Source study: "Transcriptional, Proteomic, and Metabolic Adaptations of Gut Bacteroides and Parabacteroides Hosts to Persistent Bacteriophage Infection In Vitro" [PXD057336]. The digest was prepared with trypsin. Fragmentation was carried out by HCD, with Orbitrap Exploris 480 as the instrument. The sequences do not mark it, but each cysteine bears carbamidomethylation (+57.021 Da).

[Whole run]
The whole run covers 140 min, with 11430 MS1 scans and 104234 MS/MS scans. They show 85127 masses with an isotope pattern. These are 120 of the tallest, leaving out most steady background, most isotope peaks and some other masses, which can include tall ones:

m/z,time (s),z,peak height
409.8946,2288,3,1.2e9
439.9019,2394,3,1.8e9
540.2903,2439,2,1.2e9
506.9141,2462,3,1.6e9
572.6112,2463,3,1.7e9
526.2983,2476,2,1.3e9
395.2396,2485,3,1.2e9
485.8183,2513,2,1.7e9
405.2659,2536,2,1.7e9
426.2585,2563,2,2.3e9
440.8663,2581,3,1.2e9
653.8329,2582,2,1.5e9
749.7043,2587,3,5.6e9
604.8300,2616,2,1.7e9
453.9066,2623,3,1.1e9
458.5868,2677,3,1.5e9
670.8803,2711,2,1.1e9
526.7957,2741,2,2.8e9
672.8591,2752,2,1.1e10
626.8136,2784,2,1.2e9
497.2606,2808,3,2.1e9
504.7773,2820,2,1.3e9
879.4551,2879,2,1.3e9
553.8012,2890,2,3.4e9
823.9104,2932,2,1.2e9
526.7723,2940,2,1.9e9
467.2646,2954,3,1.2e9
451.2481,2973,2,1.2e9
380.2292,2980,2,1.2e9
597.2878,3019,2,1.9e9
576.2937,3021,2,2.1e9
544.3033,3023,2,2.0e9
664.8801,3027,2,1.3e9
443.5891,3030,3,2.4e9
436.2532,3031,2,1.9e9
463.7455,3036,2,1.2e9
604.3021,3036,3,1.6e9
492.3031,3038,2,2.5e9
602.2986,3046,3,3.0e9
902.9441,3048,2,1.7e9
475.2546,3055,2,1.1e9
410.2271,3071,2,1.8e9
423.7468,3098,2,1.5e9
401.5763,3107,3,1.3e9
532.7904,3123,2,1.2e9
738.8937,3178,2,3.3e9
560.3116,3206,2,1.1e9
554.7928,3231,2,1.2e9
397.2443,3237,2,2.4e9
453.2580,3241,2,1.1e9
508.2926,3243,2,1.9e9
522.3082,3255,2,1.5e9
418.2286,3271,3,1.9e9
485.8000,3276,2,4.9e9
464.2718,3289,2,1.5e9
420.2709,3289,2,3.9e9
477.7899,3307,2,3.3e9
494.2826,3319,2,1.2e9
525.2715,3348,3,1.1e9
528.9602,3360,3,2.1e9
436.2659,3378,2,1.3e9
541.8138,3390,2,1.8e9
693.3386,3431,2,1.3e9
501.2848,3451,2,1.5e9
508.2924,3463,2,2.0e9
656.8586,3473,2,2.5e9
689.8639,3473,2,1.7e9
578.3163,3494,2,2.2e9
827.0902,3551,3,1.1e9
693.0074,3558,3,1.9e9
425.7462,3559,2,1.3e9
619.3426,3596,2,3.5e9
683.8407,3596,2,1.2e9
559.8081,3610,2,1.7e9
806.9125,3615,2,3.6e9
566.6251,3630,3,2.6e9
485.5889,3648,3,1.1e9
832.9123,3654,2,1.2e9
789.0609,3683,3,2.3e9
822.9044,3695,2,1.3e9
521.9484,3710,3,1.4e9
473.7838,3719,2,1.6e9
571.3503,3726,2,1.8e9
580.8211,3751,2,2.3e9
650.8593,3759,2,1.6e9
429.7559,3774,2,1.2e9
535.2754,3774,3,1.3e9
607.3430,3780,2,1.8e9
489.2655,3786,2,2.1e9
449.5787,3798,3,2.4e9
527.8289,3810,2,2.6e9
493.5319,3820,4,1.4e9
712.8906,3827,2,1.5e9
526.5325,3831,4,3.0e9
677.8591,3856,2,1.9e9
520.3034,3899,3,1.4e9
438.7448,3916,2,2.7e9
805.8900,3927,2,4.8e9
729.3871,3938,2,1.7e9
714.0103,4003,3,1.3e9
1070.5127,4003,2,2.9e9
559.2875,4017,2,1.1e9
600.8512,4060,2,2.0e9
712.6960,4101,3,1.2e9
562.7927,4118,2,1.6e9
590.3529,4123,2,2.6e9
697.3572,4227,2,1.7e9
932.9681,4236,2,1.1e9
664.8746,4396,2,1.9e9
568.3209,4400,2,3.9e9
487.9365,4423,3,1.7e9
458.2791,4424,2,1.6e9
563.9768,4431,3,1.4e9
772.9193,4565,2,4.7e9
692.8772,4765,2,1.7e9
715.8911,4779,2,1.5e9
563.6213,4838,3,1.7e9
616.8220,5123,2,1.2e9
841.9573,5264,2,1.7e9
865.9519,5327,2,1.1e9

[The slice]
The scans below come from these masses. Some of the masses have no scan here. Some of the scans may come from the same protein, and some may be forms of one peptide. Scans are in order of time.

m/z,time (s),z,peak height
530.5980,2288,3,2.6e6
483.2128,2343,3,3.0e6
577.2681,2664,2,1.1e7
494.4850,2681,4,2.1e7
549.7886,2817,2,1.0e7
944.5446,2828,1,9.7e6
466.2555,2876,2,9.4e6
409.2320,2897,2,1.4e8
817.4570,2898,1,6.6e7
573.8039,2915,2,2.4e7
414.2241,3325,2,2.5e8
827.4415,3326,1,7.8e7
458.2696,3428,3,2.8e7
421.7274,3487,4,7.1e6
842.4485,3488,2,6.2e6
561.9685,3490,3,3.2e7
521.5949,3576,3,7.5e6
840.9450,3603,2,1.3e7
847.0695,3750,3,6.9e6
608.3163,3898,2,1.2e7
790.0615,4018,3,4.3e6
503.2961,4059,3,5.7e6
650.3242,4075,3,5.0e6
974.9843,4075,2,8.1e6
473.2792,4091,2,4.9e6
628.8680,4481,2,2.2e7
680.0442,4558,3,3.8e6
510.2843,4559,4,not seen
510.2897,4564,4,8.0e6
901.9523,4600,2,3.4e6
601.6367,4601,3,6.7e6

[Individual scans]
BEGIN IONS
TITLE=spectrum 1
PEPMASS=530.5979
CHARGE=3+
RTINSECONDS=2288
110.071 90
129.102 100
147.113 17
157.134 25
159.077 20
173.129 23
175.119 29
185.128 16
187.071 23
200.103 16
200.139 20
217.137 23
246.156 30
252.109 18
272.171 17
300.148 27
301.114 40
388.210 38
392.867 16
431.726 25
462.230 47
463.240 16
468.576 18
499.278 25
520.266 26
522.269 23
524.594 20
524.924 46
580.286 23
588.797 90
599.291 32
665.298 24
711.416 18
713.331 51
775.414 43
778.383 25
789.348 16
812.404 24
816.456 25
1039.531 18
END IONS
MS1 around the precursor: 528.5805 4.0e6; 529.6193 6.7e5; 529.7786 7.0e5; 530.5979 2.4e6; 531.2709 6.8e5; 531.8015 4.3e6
First choice: ADNIHNIVNHSEAR
Match probability: 99%
Protein: Long-chain fatty acid--CoA ligase (DWZ32_00905, A0AB37MFP0, Bacteroides intestinalis)
Fragment matches: imm(H) 110.071, y10²⁺ 588.797, y6 713.331, y4 462.230, parent-NH3³⁺ 524.924, b3 301.114, y5 599.291, y2 246.156, y1 175.119, y5²⁺ 300.148, y9²⁺ 520.266, b7 778.383, b6 665.298, y7 812.404, y10-NH3²⁺ 580.286, b2 187.071, a2 159.077, parent-H2O³⁺ 524.594, internal HN 252.109, y9 1039.531, y12³⁺ 468.576

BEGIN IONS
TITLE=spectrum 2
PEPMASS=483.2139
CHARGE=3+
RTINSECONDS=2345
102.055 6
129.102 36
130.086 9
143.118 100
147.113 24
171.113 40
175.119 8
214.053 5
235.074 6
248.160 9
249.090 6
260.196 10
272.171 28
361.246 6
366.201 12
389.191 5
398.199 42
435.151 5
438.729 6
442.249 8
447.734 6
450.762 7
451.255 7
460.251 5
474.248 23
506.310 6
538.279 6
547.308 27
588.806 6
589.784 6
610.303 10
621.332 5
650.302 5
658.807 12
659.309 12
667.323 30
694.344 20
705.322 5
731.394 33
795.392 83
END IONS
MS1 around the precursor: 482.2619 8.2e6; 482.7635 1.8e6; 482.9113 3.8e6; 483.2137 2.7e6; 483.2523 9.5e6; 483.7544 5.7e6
First choice: no confident match

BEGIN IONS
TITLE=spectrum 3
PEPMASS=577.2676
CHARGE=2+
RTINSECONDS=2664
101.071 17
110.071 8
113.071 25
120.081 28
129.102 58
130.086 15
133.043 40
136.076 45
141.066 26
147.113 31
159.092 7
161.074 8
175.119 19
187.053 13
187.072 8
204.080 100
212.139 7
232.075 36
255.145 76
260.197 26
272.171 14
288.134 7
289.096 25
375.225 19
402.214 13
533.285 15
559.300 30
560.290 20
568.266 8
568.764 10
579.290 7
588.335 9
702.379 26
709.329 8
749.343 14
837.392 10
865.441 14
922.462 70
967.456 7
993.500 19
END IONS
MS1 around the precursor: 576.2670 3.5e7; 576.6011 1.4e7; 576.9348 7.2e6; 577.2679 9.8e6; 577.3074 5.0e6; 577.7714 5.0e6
First choice: CAGYNNVDLK
Match probability: 99%
Protein: 2-hydroxyacid dehydrogenase (EAJ06_05195, A0A4Q5HIW0, Bacteroides intestinalis)
Fragment matches: a2 204.080, y8 922.462, y1-H2O 129.102, imm(Y) 136.076, a1 133.043, b2 232.075, y1 147.113, y2 260.197, y6 702.379, b3 289.096, y3 375.225, y9 993.500, y1-NH3 130.086, y7 865.441, parent-H2O²⁺ isotope 568.764, y5 588.335, parent-H2O²⁺ 568.266

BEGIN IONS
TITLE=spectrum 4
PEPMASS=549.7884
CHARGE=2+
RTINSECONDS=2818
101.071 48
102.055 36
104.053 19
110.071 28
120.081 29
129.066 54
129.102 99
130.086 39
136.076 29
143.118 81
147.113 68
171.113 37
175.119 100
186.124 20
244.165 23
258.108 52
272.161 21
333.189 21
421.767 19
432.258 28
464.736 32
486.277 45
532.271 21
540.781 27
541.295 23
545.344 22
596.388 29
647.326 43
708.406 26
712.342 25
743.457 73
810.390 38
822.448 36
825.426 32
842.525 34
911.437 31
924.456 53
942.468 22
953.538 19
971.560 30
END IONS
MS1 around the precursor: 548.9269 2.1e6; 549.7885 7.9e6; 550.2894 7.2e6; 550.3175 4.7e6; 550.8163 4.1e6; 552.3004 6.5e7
First choice: GLTYAFRDR
Match probability: 90%
Protein: Large ribosomal subunit protein bL20 (rplT, Q8AAN9, Bacteroides thetaiotaomicron)
Fragment matches: y1 175.119, a2 143.118, b8 924.456, y5-NH3 647.326, y6-NH3 810.390, b2 171.113, y7²⁺ 464.736, y7-NH3 911.437, imm(F) 120.081, imm(Y) 136.076, parent-H2O²⁺ 540.781, a3 244.165, b3 272.161

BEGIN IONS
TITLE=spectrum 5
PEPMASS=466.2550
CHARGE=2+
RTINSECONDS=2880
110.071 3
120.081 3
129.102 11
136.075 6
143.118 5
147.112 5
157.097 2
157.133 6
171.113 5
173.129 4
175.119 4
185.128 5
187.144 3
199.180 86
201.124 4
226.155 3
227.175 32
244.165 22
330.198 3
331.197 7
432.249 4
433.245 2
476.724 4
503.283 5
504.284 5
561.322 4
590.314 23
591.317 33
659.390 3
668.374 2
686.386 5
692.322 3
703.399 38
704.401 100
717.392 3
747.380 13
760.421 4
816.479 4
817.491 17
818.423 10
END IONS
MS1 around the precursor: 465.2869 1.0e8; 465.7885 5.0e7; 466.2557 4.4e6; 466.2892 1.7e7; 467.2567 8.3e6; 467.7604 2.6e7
First choice: IAGEIICR
Match probability: 90%
Protein: Long-chain fatty acid--CoA ligase (DWZ32_00905, A0AB37MFP0, Bacteroides intestinalis)
Fragment matches: y6 747.380, y7 818.423, a2 157.133, b2 185.128, y1 175.119, y4 561.322
Probably mixed in: IIISATSPK (2+, m/z 465.29): y1 147.112, b2 227.175, y2 244.165, y3 331.197, y4 432.249, y5 503.283, y6 590.314, y7 703.399, y8 816.479

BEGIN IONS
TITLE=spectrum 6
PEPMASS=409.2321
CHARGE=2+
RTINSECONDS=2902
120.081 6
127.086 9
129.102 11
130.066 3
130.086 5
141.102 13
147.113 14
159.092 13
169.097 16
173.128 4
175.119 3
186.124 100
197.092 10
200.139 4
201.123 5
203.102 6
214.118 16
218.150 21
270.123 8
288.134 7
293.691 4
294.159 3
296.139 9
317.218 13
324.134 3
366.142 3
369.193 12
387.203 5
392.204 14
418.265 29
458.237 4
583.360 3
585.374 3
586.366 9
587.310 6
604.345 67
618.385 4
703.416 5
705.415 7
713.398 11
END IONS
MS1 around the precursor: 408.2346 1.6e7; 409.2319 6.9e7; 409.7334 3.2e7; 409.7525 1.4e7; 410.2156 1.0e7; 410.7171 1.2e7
First choice: NVWTVAK
Match probability: 99%
Protein: Large ribosomal subunit protein bL20 (rplT, Q8AAN9, Bacteroides thetaiotaomicron)
Fragment matches: a2 186.124, y5 604.345, y4 418.265, y2 218.150, b2 214.118, y1 147.113, y3 317.218, imm(W) 159.092, internal VWT-H2O 369.193, y1-H2O 129.102, b2-NH3 197.092, internal WT-H2O 270.123, internal WT 288.134, y2-NH3 201.123, y1-NH3 130.086, y6 703.416, internal VWT 387.203, internal WTVA 458.237, y2-H2O 200.139, y5-NH3²⁺ 294.159

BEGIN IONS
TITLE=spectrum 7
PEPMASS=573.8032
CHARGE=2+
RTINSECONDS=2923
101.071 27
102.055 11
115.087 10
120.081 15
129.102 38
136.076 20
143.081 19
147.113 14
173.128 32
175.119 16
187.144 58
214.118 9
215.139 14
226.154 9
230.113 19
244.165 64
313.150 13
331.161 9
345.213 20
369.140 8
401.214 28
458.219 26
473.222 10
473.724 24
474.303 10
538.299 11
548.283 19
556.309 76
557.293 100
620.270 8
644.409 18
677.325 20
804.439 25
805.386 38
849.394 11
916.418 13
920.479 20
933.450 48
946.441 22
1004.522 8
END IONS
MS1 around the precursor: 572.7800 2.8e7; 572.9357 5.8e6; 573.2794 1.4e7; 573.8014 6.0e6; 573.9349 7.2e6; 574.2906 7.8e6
First choice: AAAECGITVVR
Match probability: 90%
Protein: 2-hydroxyacid dehydrogenase (EAJ06_05195, A0A4Q5HIW0, Bacteroides intestinalis)
Fragment matches: y7 804.439, b2 143.081, y6 644.409, y1 175.119, imm(E) 102.055, a2 115.087, y4 474.303, b3 214.118, y9 1004.522

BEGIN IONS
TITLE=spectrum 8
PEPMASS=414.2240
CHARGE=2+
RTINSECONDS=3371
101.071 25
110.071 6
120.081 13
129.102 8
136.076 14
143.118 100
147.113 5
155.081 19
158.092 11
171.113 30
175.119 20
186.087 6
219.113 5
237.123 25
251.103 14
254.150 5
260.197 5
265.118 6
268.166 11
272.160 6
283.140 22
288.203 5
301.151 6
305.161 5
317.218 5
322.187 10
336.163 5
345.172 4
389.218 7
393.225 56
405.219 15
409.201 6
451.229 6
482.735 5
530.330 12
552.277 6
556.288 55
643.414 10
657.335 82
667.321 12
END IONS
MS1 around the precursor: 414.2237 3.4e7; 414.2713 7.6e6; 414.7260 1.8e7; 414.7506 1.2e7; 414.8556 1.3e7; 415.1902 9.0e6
Compared with scan 4, the neutral mass is about 271.13 Da lighter. Shared peaks include scan 4's b2, b3 and y1.
First choice: GLTYAFR
Match probability: 99%
Protein: Large ribosomal subunit protein bL20 (rplT, Q8AAN9, Bacteroides thetaiotaomicron)
Fragment matches: a2 143.118, y5 657.335, y3 393.225, y4 556.288, b2 171.113, internal TY-CO 237.123, y1 175.119, parent-H2O²⁺ 405.219, imm(Y) 136.076, imm(F) 120.081, y1-NH3 158.092, y2 322.187, internal TY 265.118, b3 272.160, internal AF 219.113, b3-H2O 254.150, y2-NH3 305.161

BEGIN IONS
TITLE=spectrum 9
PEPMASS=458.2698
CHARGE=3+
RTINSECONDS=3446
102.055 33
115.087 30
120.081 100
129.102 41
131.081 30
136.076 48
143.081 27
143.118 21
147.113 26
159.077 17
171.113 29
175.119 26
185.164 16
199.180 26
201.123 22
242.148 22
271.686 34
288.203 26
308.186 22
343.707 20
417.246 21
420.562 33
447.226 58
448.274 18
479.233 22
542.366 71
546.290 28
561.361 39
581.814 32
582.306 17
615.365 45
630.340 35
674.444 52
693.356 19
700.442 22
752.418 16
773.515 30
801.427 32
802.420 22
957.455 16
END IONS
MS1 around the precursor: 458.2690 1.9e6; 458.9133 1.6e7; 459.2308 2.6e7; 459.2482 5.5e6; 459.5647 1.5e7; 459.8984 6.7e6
First choice: IIAQSFAEIKPR
Match probability: 60%
Competing matches: anything else (40%)
Protein: Long-chain fatty acid--CoA ligase (DWZ32_00905, A0AB37MFP0, Bacteroides intestinalis), if the peptide is right
Fragment matches: imm(F) 120.081, imm(E) 102.055, a2 199.180, y1 175.119
Probably mixed in: AAVLLTVTK (2+, m/z 458.30): b2 143.081, y1 147.113, b3 242.148, y4 448.274, y5 561.361, y6 674.444, y7 773.515

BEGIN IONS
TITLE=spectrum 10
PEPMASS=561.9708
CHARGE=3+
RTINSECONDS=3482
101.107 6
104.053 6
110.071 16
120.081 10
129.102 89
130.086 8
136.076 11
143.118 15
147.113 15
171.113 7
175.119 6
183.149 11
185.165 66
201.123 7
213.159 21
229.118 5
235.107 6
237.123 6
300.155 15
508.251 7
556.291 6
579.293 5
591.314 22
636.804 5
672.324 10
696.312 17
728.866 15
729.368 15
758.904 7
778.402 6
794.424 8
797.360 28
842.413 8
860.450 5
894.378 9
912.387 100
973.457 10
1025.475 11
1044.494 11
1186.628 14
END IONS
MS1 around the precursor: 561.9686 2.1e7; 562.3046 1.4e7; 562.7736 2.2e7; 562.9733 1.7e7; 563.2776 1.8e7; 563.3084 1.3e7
First choice: KVLADLAMNHPEAFK
Match probability: 90%
Protein: Large ribosomal subunit protein bL20 (rplT, Q8AAN9, Bacteroides thetaiotaomicron)
Fragment matches: y1-H2O 129.102, y5 591.314, imm(H) 110.071, y1 147.113, y13²⁺ isotope 729.368, internal LAD 300.155, y13²⁺ 728.866, y9 1044.494, y12²⁺ 672.324, y8 973.457, imm(F) 120.081, y1-NH3 130.086, y7 842.413, a1 101.107, imm(M) 104.053, y14²⁺ 778.402, parent-NH3³⁺ 556.291, y10²⁺ 579.293, y11²⁺ 636.804
Probably mixed in: VIDTGMGFER (2+, m/z 562.77): y1 175.119, b2 213.159, y4 508.251, y6 696.312, y7 797.360, y8 912.387, y9 1025.475

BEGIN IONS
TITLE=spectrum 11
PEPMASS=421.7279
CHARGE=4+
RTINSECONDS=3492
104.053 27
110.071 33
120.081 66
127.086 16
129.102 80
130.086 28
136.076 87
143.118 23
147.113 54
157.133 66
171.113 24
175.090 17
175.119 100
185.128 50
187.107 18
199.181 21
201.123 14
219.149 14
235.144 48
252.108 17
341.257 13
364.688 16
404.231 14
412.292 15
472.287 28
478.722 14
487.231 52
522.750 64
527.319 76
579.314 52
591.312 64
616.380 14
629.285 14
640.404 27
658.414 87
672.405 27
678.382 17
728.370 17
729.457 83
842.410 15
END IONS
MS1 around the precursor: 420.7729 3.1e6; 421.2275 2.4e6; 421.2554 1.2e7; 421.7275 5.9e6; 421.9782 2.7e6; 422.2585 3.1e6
The same neutral mass as scan 10, in a different charge state and at about the same time. The peaks in common include that scan's y1, y5 and y7.
First choice: KVLADLAMNHPEAFK
Match probability: 99%
Protein: Large ribosomal subunit protein bL20 (rplT, Q8AAN9, Bacteroides thetaiotaomicron)
Fragment matches: y1-H2O 129.102, b5 527.319, imm(F) 120.081, y5 591.312, y9²⁺ 522.750, y1 147.113, y8²⁺ 487.231, imm(H) 110.071, y1-NH3 130.086, b6 640.404, imm(M) 104.053, y6 728.370, y6²⁺ 364.688, b4 412.292, y7 842.410, y8-NH3²⁺ 478.722, b3 341.257

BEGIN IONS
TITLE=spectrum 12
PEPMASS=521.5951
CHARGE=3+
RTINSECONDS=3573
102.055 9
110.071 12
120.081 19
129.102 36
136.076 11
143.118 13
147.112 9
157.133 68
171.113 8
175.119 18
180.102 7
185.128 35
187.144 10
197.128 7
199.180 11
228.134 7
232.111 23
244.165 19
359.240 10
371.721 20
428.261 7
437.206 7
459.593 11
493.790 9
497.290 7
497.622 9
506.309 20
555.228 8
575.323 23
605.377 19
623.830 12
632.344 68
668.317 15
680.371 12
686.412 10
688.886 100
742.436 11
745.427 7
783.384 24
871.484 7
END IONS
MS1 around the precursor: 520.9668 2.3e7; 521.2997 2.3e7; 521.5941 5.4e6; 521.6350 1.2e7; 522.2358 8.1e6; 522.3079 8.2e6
First choice: QIFTEYLNANGHR
Match probability: 60%
Competing matches: anything else (40%)
Protein: Ferric uptake regulation protein (EAJ06_07875, A0A3E4KQQ2, Bacteroides intestinalis), if the peptide is right
Fragment matches: imm(F) 120.081, y1 175.119, y6 668.317, imm(H) 110.071, imm(Y) 136.076, imm(E) 102.055

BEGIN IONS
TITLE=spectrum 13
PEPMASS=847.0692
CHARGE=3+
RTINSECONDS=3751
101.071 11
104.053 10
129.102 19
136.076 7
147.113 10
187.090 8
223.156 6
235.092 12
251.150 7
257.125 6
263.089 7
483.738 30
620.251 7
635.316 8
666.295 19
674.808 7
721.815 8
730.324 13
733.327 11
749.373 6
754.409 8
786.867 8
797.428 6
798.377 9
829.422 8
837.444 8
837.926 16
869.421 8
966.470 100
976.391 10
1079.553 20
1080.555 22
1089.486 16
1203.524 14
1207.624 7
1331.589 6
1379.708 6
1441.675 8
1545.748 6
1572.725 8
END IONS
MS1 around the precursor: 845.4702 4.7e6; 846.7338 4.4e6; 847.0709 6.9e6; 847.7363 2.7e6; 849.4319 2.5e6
First choice: MMEANRNELNQQLPAYCQISK selected as M+1
Match probability: 99%
Protein: Long-chain fatty acid--CoA ligase (DWZ32_00905, A0AB37MFP0, Bacteroides intestinalis)
Fragment matches: y8 966.470, y8²⁺ 483.738, y9 isotope 1080.555, y9 1079.553, b11²⁺ 666.295, y1-H2O 129.102, b9 1089.486, b10 1203.524, b12²⁺ 730.324, a2 235.092, imm(Q) 101.071, b8 976.391, y1 147.113, imm(M) 104.053, y6 798.377, y5 635.316, b13 1572.725, b13²⁺ 786.867, y7 869.421, b12-NH3²⁺ 721.815, imm(Y) 136.076, b2 263.089, y10 1207.624, internal PAYCQ 620.251, b11 1331.589, internal QQ 257.125

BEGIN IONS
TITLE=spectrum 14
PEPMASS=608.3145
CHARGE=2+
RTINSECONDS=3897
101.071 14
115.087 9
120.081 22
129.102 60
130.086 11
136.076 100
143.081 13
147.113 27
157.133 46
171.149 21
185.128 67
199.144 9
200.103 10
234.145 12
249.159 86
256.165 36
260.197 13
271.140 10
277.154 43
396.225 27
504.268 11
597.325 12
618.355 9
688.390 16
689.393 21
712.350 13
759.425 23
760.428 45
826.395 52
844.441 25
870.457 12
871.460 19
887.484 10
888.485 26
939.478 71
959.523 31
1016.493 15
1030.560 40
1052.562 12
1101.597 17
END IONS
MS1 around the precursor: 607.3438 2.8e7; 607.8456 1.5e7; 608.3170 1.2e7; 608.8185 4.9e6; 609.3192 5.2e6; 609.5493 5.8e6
First choice: YLINDYSISK
Match probability: 99%
Protein: 2-hydroxyacid dehydrogenase (EAJ06_05195, A0A4Q5HIW0, Bacteroides intestinalis)
Fragment matches: imm(Y) 136.076, a2 249.159, y8 939.478, y1-H2O 129.102, y7 826.395, b2 277.154, y1 147.113, y6 712.350, y9 1052.562, y5 597.325, y2 234.145, y1-NH3 130.086
Probably mixed in: LAAAQAAIEDLK (2+, m/z 607.34): b2 185.128, b3 256.165, y2 260.197, y4 504.268, y6 688.390, y7 759.425, y8 887.484

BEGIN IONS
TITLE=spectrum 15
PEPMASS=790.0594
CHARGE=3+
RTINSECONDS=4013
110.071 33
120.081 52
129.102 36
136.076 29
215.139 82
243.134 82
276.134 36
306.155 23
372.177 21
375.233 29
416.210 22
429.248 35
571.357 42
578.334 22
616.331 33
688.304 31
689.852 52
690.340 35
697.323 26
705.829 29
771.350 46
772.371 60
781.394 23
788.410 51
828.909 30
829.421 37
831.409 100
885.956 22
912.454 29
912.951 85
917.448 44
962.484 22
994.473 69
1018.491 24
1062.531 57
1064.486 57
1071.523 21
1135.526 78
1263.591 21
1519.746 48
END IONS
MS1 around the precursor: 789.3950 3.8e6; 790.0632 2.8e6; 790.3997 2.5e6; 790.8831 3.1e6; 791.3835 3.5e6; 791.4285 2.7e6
First choice: SKNMLLTSSGQNIYPEEIESK
Match probability: 60%
Competing matches: anything else (40%)
Protein: Long-chain fatty acid--CoA ligase (DWZ32_00905, A0AB37MFP0, Bacteroides intestinalis), if the peptide is right
Fragment matches: y7 831.409, y8 994.473, b14-H2O 1519.746, y1-H2O 129.102, imm(Y) 136.076, b9 962.484, y7²⁺ 416.210
Probably mixed in: GIFQAM(+15.99)EGCPVTVR (2+, m/z 790.88): y3 375.233, y5 571.357, y7 788.410, y8 917.448, y9 1064.486, y10 1135.526

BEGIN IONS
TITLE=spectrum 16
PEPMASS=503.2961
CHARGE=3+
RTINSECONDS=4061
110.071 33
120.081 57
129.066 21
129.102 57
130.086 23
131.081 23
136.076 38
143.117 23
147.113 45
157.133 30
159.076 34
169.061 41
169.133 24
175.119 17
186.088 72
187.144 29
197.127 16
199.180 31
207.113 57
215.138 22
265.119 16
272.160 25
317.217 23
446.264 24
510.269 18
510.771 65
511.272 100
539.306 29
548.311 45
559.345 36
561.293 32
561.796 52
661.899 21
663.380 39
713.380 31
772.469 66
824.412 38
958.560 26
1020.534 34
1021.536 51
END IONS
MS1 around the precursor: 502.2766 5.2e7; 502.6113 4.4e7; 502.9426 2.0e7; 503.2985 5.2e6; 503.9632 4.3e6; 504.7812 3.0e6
First choice: GQLIHTNALIEGLK selected as M+1
Match probability: 99%
Protein: 2-hydroxyacid dehydrogenase (EAJ06_05195, A0A4Q5HIW0, Bacteroides intestinalis)
Fragment matches: b2 186.088, y1-H2O 129.102, y10²⁺ 548.311, y1 147.113, b2-NH3 169.061, y5 559.345, imm(H) 110.071, y10-H2O²⁺ 539.306, y9 958.560, y4 446.264, y3 317.217, y1-NH3 130.086

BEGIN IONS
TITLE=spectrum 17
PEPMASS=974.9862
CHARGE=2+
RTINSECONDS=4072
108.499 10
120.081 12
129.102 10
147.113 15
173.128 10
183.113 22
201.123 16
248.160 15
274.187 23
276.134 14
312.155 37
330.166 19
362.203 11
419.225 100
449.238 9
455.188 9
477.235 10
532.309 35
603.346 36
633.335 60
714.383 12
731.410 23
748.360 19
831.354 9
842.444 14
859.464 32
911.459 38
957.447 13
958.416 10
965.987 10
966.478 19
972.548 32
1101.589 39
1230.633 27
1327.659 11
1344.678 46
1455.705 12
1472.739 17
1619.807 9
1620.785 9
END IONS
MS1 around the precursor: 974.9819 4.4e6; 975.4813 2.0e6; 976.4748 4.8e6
First choice: VTEFQNEELQQAIGNTK
Match probability: 99%
Protein: Ferric uptake regulation protein (EAJ06_07875, A0A3E4KQQ2, Bacteroides intestinalis)
Fragment matches: y4 419.225, y12 1344.678, y10 1101.589, b3-H2O 312.155, y6 603.346, y5 532.309, y8 859.464, y9 972.548, y11 1230.633, y7 731.410, b2-H2O 183.113, parent-NH3²⁺ 966.478, b3 330.166, y13 1472.739, b2 201.123, y2 248.160, y1 147.113, internal FQ 276.134, y8-NH3 842.444, y7-NH3 714.383, imm(F) 120.081, y13-NH3 1455.705, y12-NH3 1327.659, y3 362.203, y1-H2O 129.102, b4 477.235, a2 173.128, parent-H2O²⁺ 965.987, y14 1619.807, a4 449.238, b7-NH3 831.354

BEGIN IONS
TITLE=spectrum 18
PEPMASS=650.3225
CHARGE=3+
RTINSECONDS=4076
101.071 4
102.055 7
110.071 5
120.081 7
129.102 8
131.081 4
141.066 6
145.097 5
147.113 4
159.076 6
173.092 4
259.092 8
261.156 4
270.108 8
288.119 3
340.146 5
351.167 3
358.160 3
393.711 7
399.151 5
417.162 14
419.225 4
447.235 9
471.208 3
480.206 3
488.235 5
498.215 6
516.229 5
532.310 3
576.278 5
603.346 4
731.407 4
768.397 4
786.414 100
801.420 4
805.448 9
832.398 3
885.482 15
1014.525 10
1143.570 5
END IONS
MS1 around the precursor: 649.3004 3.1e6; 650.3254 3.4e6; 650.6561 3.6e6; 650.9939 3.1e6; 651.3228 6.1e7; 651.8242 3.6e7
The same neutral mass as scan 17, at another charge and at about the same time. The peaks in common include that scan's y1, y4, y5, y6 and y7.
First choice: VTEFQNEELQQAIGNTK
Match probability: 90%
Protein: Ferric uptake regulation protein (EAJ06_07875, A0A3E4KQQ2, Bacteroides intestinalis)
Fragment matches: y1-H2O 129.102, imm(E) 102.055, imm(F) 120.081, imm(Q) 101.071, y6 603.346, y3-NH3²⁺ 173.092, y1 147.113, y4 419.225, y7 731.407, y5 532.310
Probably mixed in: GTEEVPLEWGGK (2+, m/z 651.32): b2 159.076, y3 261.156, b3 288.119, b4 417.162, y4 447.235, b5 516.229, y5 576.278, y7 786.414, y8 885.482, y9 1014.525, y10 1143.570

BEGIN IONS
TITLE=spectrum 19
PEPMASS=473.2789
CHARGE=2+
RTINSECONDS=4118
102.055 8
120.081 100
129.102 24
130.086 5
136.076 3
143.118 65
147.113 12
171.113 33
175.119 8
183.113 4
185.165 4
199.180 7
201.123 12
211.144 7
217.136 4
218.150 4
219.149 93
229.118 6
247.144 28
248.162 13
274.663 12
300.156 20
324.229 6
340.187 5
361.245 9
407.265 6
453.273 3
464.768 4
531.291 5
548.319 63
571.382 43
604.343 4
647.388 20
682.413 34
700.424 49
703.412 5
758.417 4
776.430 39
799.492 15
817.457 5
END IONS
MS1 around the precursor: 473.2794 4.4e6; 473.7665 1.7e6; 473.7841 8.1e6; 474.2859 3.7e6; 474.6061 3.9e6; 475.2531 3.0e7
Compared with scan 6, this peptide measures about 128.09 Da heavier. Recurring here: scan 6's y1, y2, y5 and y6.
First choice: KNVWTVAK
Match probability: 90%
Protein: Large ribosomal subunit protein bL20 (rplT, Q8AAN9, Bacteroides thetaiotaomicron)
Fragment matches: y1-H2O 129.102, y2-NH3 201.123, y1 147.113, y7 817.457, y6 703.412, y1-NH3 130.086, y5 604.343, parent-NH3²⁺ 464.768, y2 218.150
Probably mixed in: FVEPLITK (2+, m/z 473.78): b2 247.144, y2 248.162, y3 361.245, y5 571.382, y6 700.424, y7 799.492

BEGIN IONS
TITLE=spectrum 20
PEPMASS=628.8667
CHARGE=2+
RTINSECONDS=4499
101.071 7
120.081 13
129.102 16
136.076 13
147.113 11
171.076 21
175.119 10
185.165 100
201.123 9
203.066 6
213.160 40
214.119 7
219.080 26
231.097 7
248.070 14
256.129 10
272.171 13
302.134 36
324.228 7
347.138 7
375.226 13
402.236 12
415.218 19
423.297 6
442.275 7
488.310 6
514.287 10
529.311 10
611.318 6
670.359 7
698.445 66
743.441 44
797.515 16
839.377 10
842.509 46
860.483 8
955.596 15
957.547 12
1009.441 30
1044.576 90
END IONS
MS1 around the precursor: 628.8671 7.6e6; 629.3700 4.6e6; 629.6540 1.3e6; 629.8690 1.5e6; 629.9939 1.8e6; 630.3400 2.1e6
First choice: VISCVPLIVEK
Match probability: 99%
Protein: Long-chain fatty acid--CoA ligase (DWZ32_00905, A0AB37MFP0, Bacteroides intestinalis)
Fragment matches: a2 185.165, y9 1044.576, y6 698.445, b2 213.160, y7 797.515, y1-H2O 129.102, internal SC 248.070, y3 375.226, y8 957.547, y1 147.113, internal IS 201.123, internal PLI 324.228, internal SCV 347.138, y4 488.310, internal VPLI 423.297

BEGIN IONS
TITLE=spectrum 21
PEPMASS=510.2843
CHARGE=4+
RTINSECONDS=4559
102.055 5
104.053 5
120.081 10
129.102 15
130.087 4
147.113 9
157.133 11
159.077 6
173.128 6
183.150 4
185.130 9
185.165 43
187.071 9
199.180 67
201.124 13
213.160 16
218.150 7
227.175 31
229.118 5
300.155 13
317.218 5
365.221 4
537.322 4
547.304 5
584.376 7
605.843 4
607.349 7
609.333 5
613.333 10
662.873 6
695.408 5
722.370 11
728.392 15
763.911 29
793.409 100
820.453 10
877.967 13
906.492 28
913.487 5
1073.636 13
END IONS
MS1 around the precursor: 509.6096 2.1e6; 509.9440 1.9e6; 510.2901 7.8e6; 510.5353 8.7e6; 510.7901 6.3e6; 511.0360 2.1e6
First choice: VLADLAMNHPEAFKAIVAK
Match probability: 99%
Protein: a variant or close relative of Large ribosomal subunit protein bL20 (rplT, Q8AAN9, Bacteroides thetaiotaomicron)
Fragment matches: a2 185.165, y14²⁺ 763.911, b2 213.160, y1-H2O 129.102, y13²⁺ 728.392, y16²⁺ 877.967, y2-NH3 201.124, y10 1073.636, internal LAD 300.155, y15²⁺ 820.453, imm(F) 120.081, y1 147.113, y2 218.150, y12²⁺ 662.873, imm(E) 102.055, y15³⁺ 547.304, imm(M) 104.053, y3 317.218, y17²⁺ 913.487, y1-NH3 130.087, y10²⁺ 537.322
Probably mixed in: ILADELFAK (2+, m/z 510.29): b2 227.175, y3 365.221, y5 607.349, y6 722.370, y7 793.409, y8 906.492

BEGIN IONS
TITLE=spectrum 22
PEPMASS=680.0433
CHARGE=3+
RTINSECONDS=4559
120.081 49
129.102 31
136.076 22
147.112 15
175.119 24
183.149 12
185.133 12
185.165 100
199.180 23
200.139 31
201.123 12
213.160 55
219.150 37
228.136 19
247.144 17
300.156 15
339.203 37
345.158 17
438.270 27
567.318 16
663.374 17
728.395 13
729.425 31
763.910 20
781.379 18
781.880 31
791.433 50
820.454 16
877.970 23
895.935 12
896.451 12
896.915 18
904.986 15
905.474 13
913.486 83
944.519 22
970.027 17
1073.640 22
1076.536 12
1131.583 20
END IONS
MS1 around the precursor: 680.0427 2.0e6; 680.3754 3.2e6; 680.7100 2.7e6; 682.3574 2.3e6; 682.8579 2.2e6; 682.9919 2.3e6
The same neutral mass as scan 21, in a different charge state and at about the same time. Shared peaks include scan 21's b2, y1, y10, y13²⁺, y14²⁺, y15²⁺, y16²⁺ and y17²⁺.
First choice: VLADLAMNHPEAFKAIVAK
Match probability: 90%
Protein: a variant or close relative of Large ribosomal subunit protein bL20 (rplT, Q8AAN9, Bacteroides thetaiotaomicron)
Fragment matches: a2 185.165, y17²⁺ 913.486, b2 213.160, imm(F) 120.081, y1-H2O 129.102, y2-H2O 200.139, y16²⁺ 877.970, y10 1073.640, y14²⁺ 763.910, y18²⁺ 970.027, y15²⁺ 820.454, internal LAD 300.156, y1 147.112, y17-NH3²⁺ 904.986, y13²⁺ 728.395, y2-NH3 201.123

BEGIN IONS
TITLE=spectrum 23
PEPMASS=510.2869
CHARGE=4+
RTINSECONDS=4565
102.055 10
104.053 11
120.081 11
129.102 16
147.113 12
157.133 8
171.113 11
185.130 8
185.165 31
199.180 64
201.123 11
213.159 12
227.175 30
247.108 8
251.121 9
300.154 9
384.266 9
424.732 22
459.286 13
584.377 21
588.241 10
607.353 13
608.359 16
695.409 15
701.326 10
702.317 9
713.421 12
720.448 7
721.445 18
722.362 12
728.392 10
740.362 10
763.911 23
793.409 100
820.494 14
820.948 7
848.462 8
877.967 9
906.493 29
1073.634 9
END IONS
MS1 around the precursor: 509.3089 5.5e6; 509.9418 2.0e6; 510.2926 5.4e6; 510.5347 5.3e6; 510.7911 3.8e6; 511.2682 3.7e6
The same precursor as scan 21 and at about the same time. The peaks in common include that scan's b2, y1, y10, y13²⁺, y14²⁺ and y16²⁺.
First choice: VLADLAMNHPEAFKAIVAK
Match probability: 90%
Protein: a variant or close relative of Large ribosomal subunit protein bL20 (rplT, Q8AAN9, Bacteroides thetaiotaomicron)
Fragment matches: a2 185.165, y14²⁺ 763.911, y1-H2O 129.102, b2 213.159, y1 147.113, imm(M) 104.053, imm(F) 120.081, y2-NH3 201.123, imm(E) 102.055, y13²⁺ 728.392, internal LAD 300.154, y16²⁺ 877.967, y10 1073.634

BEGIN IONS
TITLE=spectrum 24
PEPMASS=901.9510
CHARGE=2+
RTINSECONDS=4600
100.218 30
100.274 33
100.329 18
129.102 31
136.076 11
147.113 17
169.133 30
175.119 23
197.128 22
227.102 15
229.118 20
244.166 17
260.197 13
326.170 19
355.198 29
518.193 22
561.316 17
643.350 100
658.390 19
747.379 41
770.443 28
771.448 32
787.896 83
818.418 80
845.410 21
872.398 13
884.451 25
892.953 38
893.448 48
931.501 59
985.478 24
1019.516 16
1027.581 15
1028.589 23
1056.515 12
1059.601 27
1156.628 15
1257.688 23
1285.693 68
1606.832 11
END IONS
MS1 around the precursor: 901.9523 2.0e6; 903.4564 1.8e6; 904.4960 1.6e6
Against scan 5, the neutral mass is about 871.39 Da heavier. Recurring here: that scan's y1, y4, y6 and y7. Moved by the same mass: scan 5's b2 to 1056.515 (b10 here).
First choice: IDSSDPEKIAGEIICR
Match probability: 99%
Protein: Long-chain fatty acid--CoA ligase (DWZ32_00905, A0AB37MFP0, Bacteroides intestinalis)
Fragment matches: y11²⁺ 643.350, y14²⁺ 787.896, y7 818.418, y11 1285.693, y8 931.501, parent-H2O²⁺ isotope 893.448, y6 747.379, parent-H2O²⁺ 892.953, internal PEK 355.198, y9 1059.601, b9 985.478, y1 175.119, y15²⁺ 845.410, b2 229.118, y4 561.316, internal PE 227.102, b8 872.398, b10 1056.515

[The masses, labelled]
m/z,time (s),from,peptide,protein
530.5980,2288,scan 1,ADNIHNIVNHSEAR,Long-chain fatty acid--CoA ligase (A0AB37MFP0)
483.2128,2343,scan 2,unlabelled,-
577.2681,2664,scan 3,CAGYNNVDLK,2-hydroxyacid dehydrogenase (A0A4Q5HIW0)
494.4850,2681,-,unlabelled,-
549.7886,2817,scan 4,GLTYAFRDR,rplT
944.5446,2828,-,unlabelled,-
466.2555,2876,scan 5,IAGEIICR,Long-chain fatty acid--CoA ligase (A0AB37MFP0)
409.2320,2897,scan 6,NVWTVAK,rplT
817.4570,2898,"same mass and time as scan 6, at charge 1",NVWTVAK,rplT
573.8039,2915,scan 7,AAAECGITVVR,2-hydroxyacid dehydrogenase (A0A4Q5HIW0)
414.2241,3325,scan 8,GLTYAFR,rplT
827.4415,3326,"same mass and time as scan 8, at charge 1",GLTYAFR,rplT
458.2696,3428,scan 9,IIAQSFAEIKPR (uncertain),"Long-chain fatty acid--CoA ligase (A0AB37MFP0), if the peptide is right"
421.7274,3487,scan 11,KVLADLAMNHPEAFK,rplT
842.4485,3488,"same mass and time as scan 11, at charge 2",KVLADLAMNHPEAFK,rplT
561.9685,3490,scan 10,KVLADLAMNHPEAFK,rplT
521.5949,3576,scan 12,QIFTEYLNANGHR (uncertain),"Ferric uptake regulation protein (A0A3E4KQQ2), if the peptide is right"
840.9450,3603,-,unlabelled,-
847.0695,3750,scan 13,MMEANRNELNQQLPAYCQISK selected as M+1,Long-chain fatty acid--CoA ligase (A0AB37MFP0)
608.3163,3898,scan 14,YLINDYSISK,2-hydroxyacid dehydrogenase (A0A4Q5HIW0)
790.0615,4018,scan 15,SKNMLLTSSGQNIYPEEIESK (uncertain),"Long-chain fatty acid--CoA ligase (A0AB37MFP0), if the peptide is right"
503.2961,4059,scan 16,GQLIHTNALIEGLK selected as M+1,2-hydroxyacid dehydrogenase (A0A4Q5HIW0)
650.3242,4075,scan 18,VTEFQNEELQQAIGNTK,Ferric uptake regulation protein (A0A3E4KQQ2)
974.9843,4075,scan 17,VTEFQNEELQQAIGNTK,Ferric uptake regulation protein (A0A3E4KQQ2)
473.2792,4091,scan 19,KNVWTVAK,rplT
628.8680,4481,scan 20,VISCVPLIVEK,Long-chain fatty acid--CoA ligase (A0AB37MFP0)
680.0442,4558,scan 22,VLADLAMNHPEAFKAIVAK,a variant or close relative of rplT
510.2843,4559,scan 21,VLADLAMNHPEAFKAIVAK,a variant or close relative of rplT
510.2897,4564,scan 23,VLADLAMNHPEAFKAIVAK,a variant or close relative of rplT
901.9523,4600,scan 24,IDSSDPEKIAGEIICR,Long-chain fatty acid--CoA ligase (A0AB37MFP0)
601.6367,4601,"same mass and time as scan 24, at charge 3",IDSSDPEKIAGEIICR,Long-chain fatty acid--CoA ligase (A0AB37MFP0)

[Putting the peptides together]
- Scans 1, 5, 13, 20 and 24: 5 peptides of Long-chain fatty acid--CoA ligase (DWZ32_00905, A0AB37MFP0, Bacteroides intestinalis). These scans cover residues 92-105, 269-279, 385-400 and 508-528 of its 554 residues. Scans 9 and 15 may belong here too.
- Scans 3, 7, 14 and 16: 4 peptides of 2-hydroxyacid dehydrogenase (EAJ06_05195, A0A4Q5HIW0, Bacteroides intestinalis). These scans cover residues 78-98, 216-225 and 238-251 of its 335 residues.
- Scans 4, 6, 8, 10, 11, 19, 21, 22 and 23: 6 peptides of Large ribosomal subunit protein bL20 (rplT, Q8AAN9, Bacteroides thetaiotaomicron) or of its close relatives.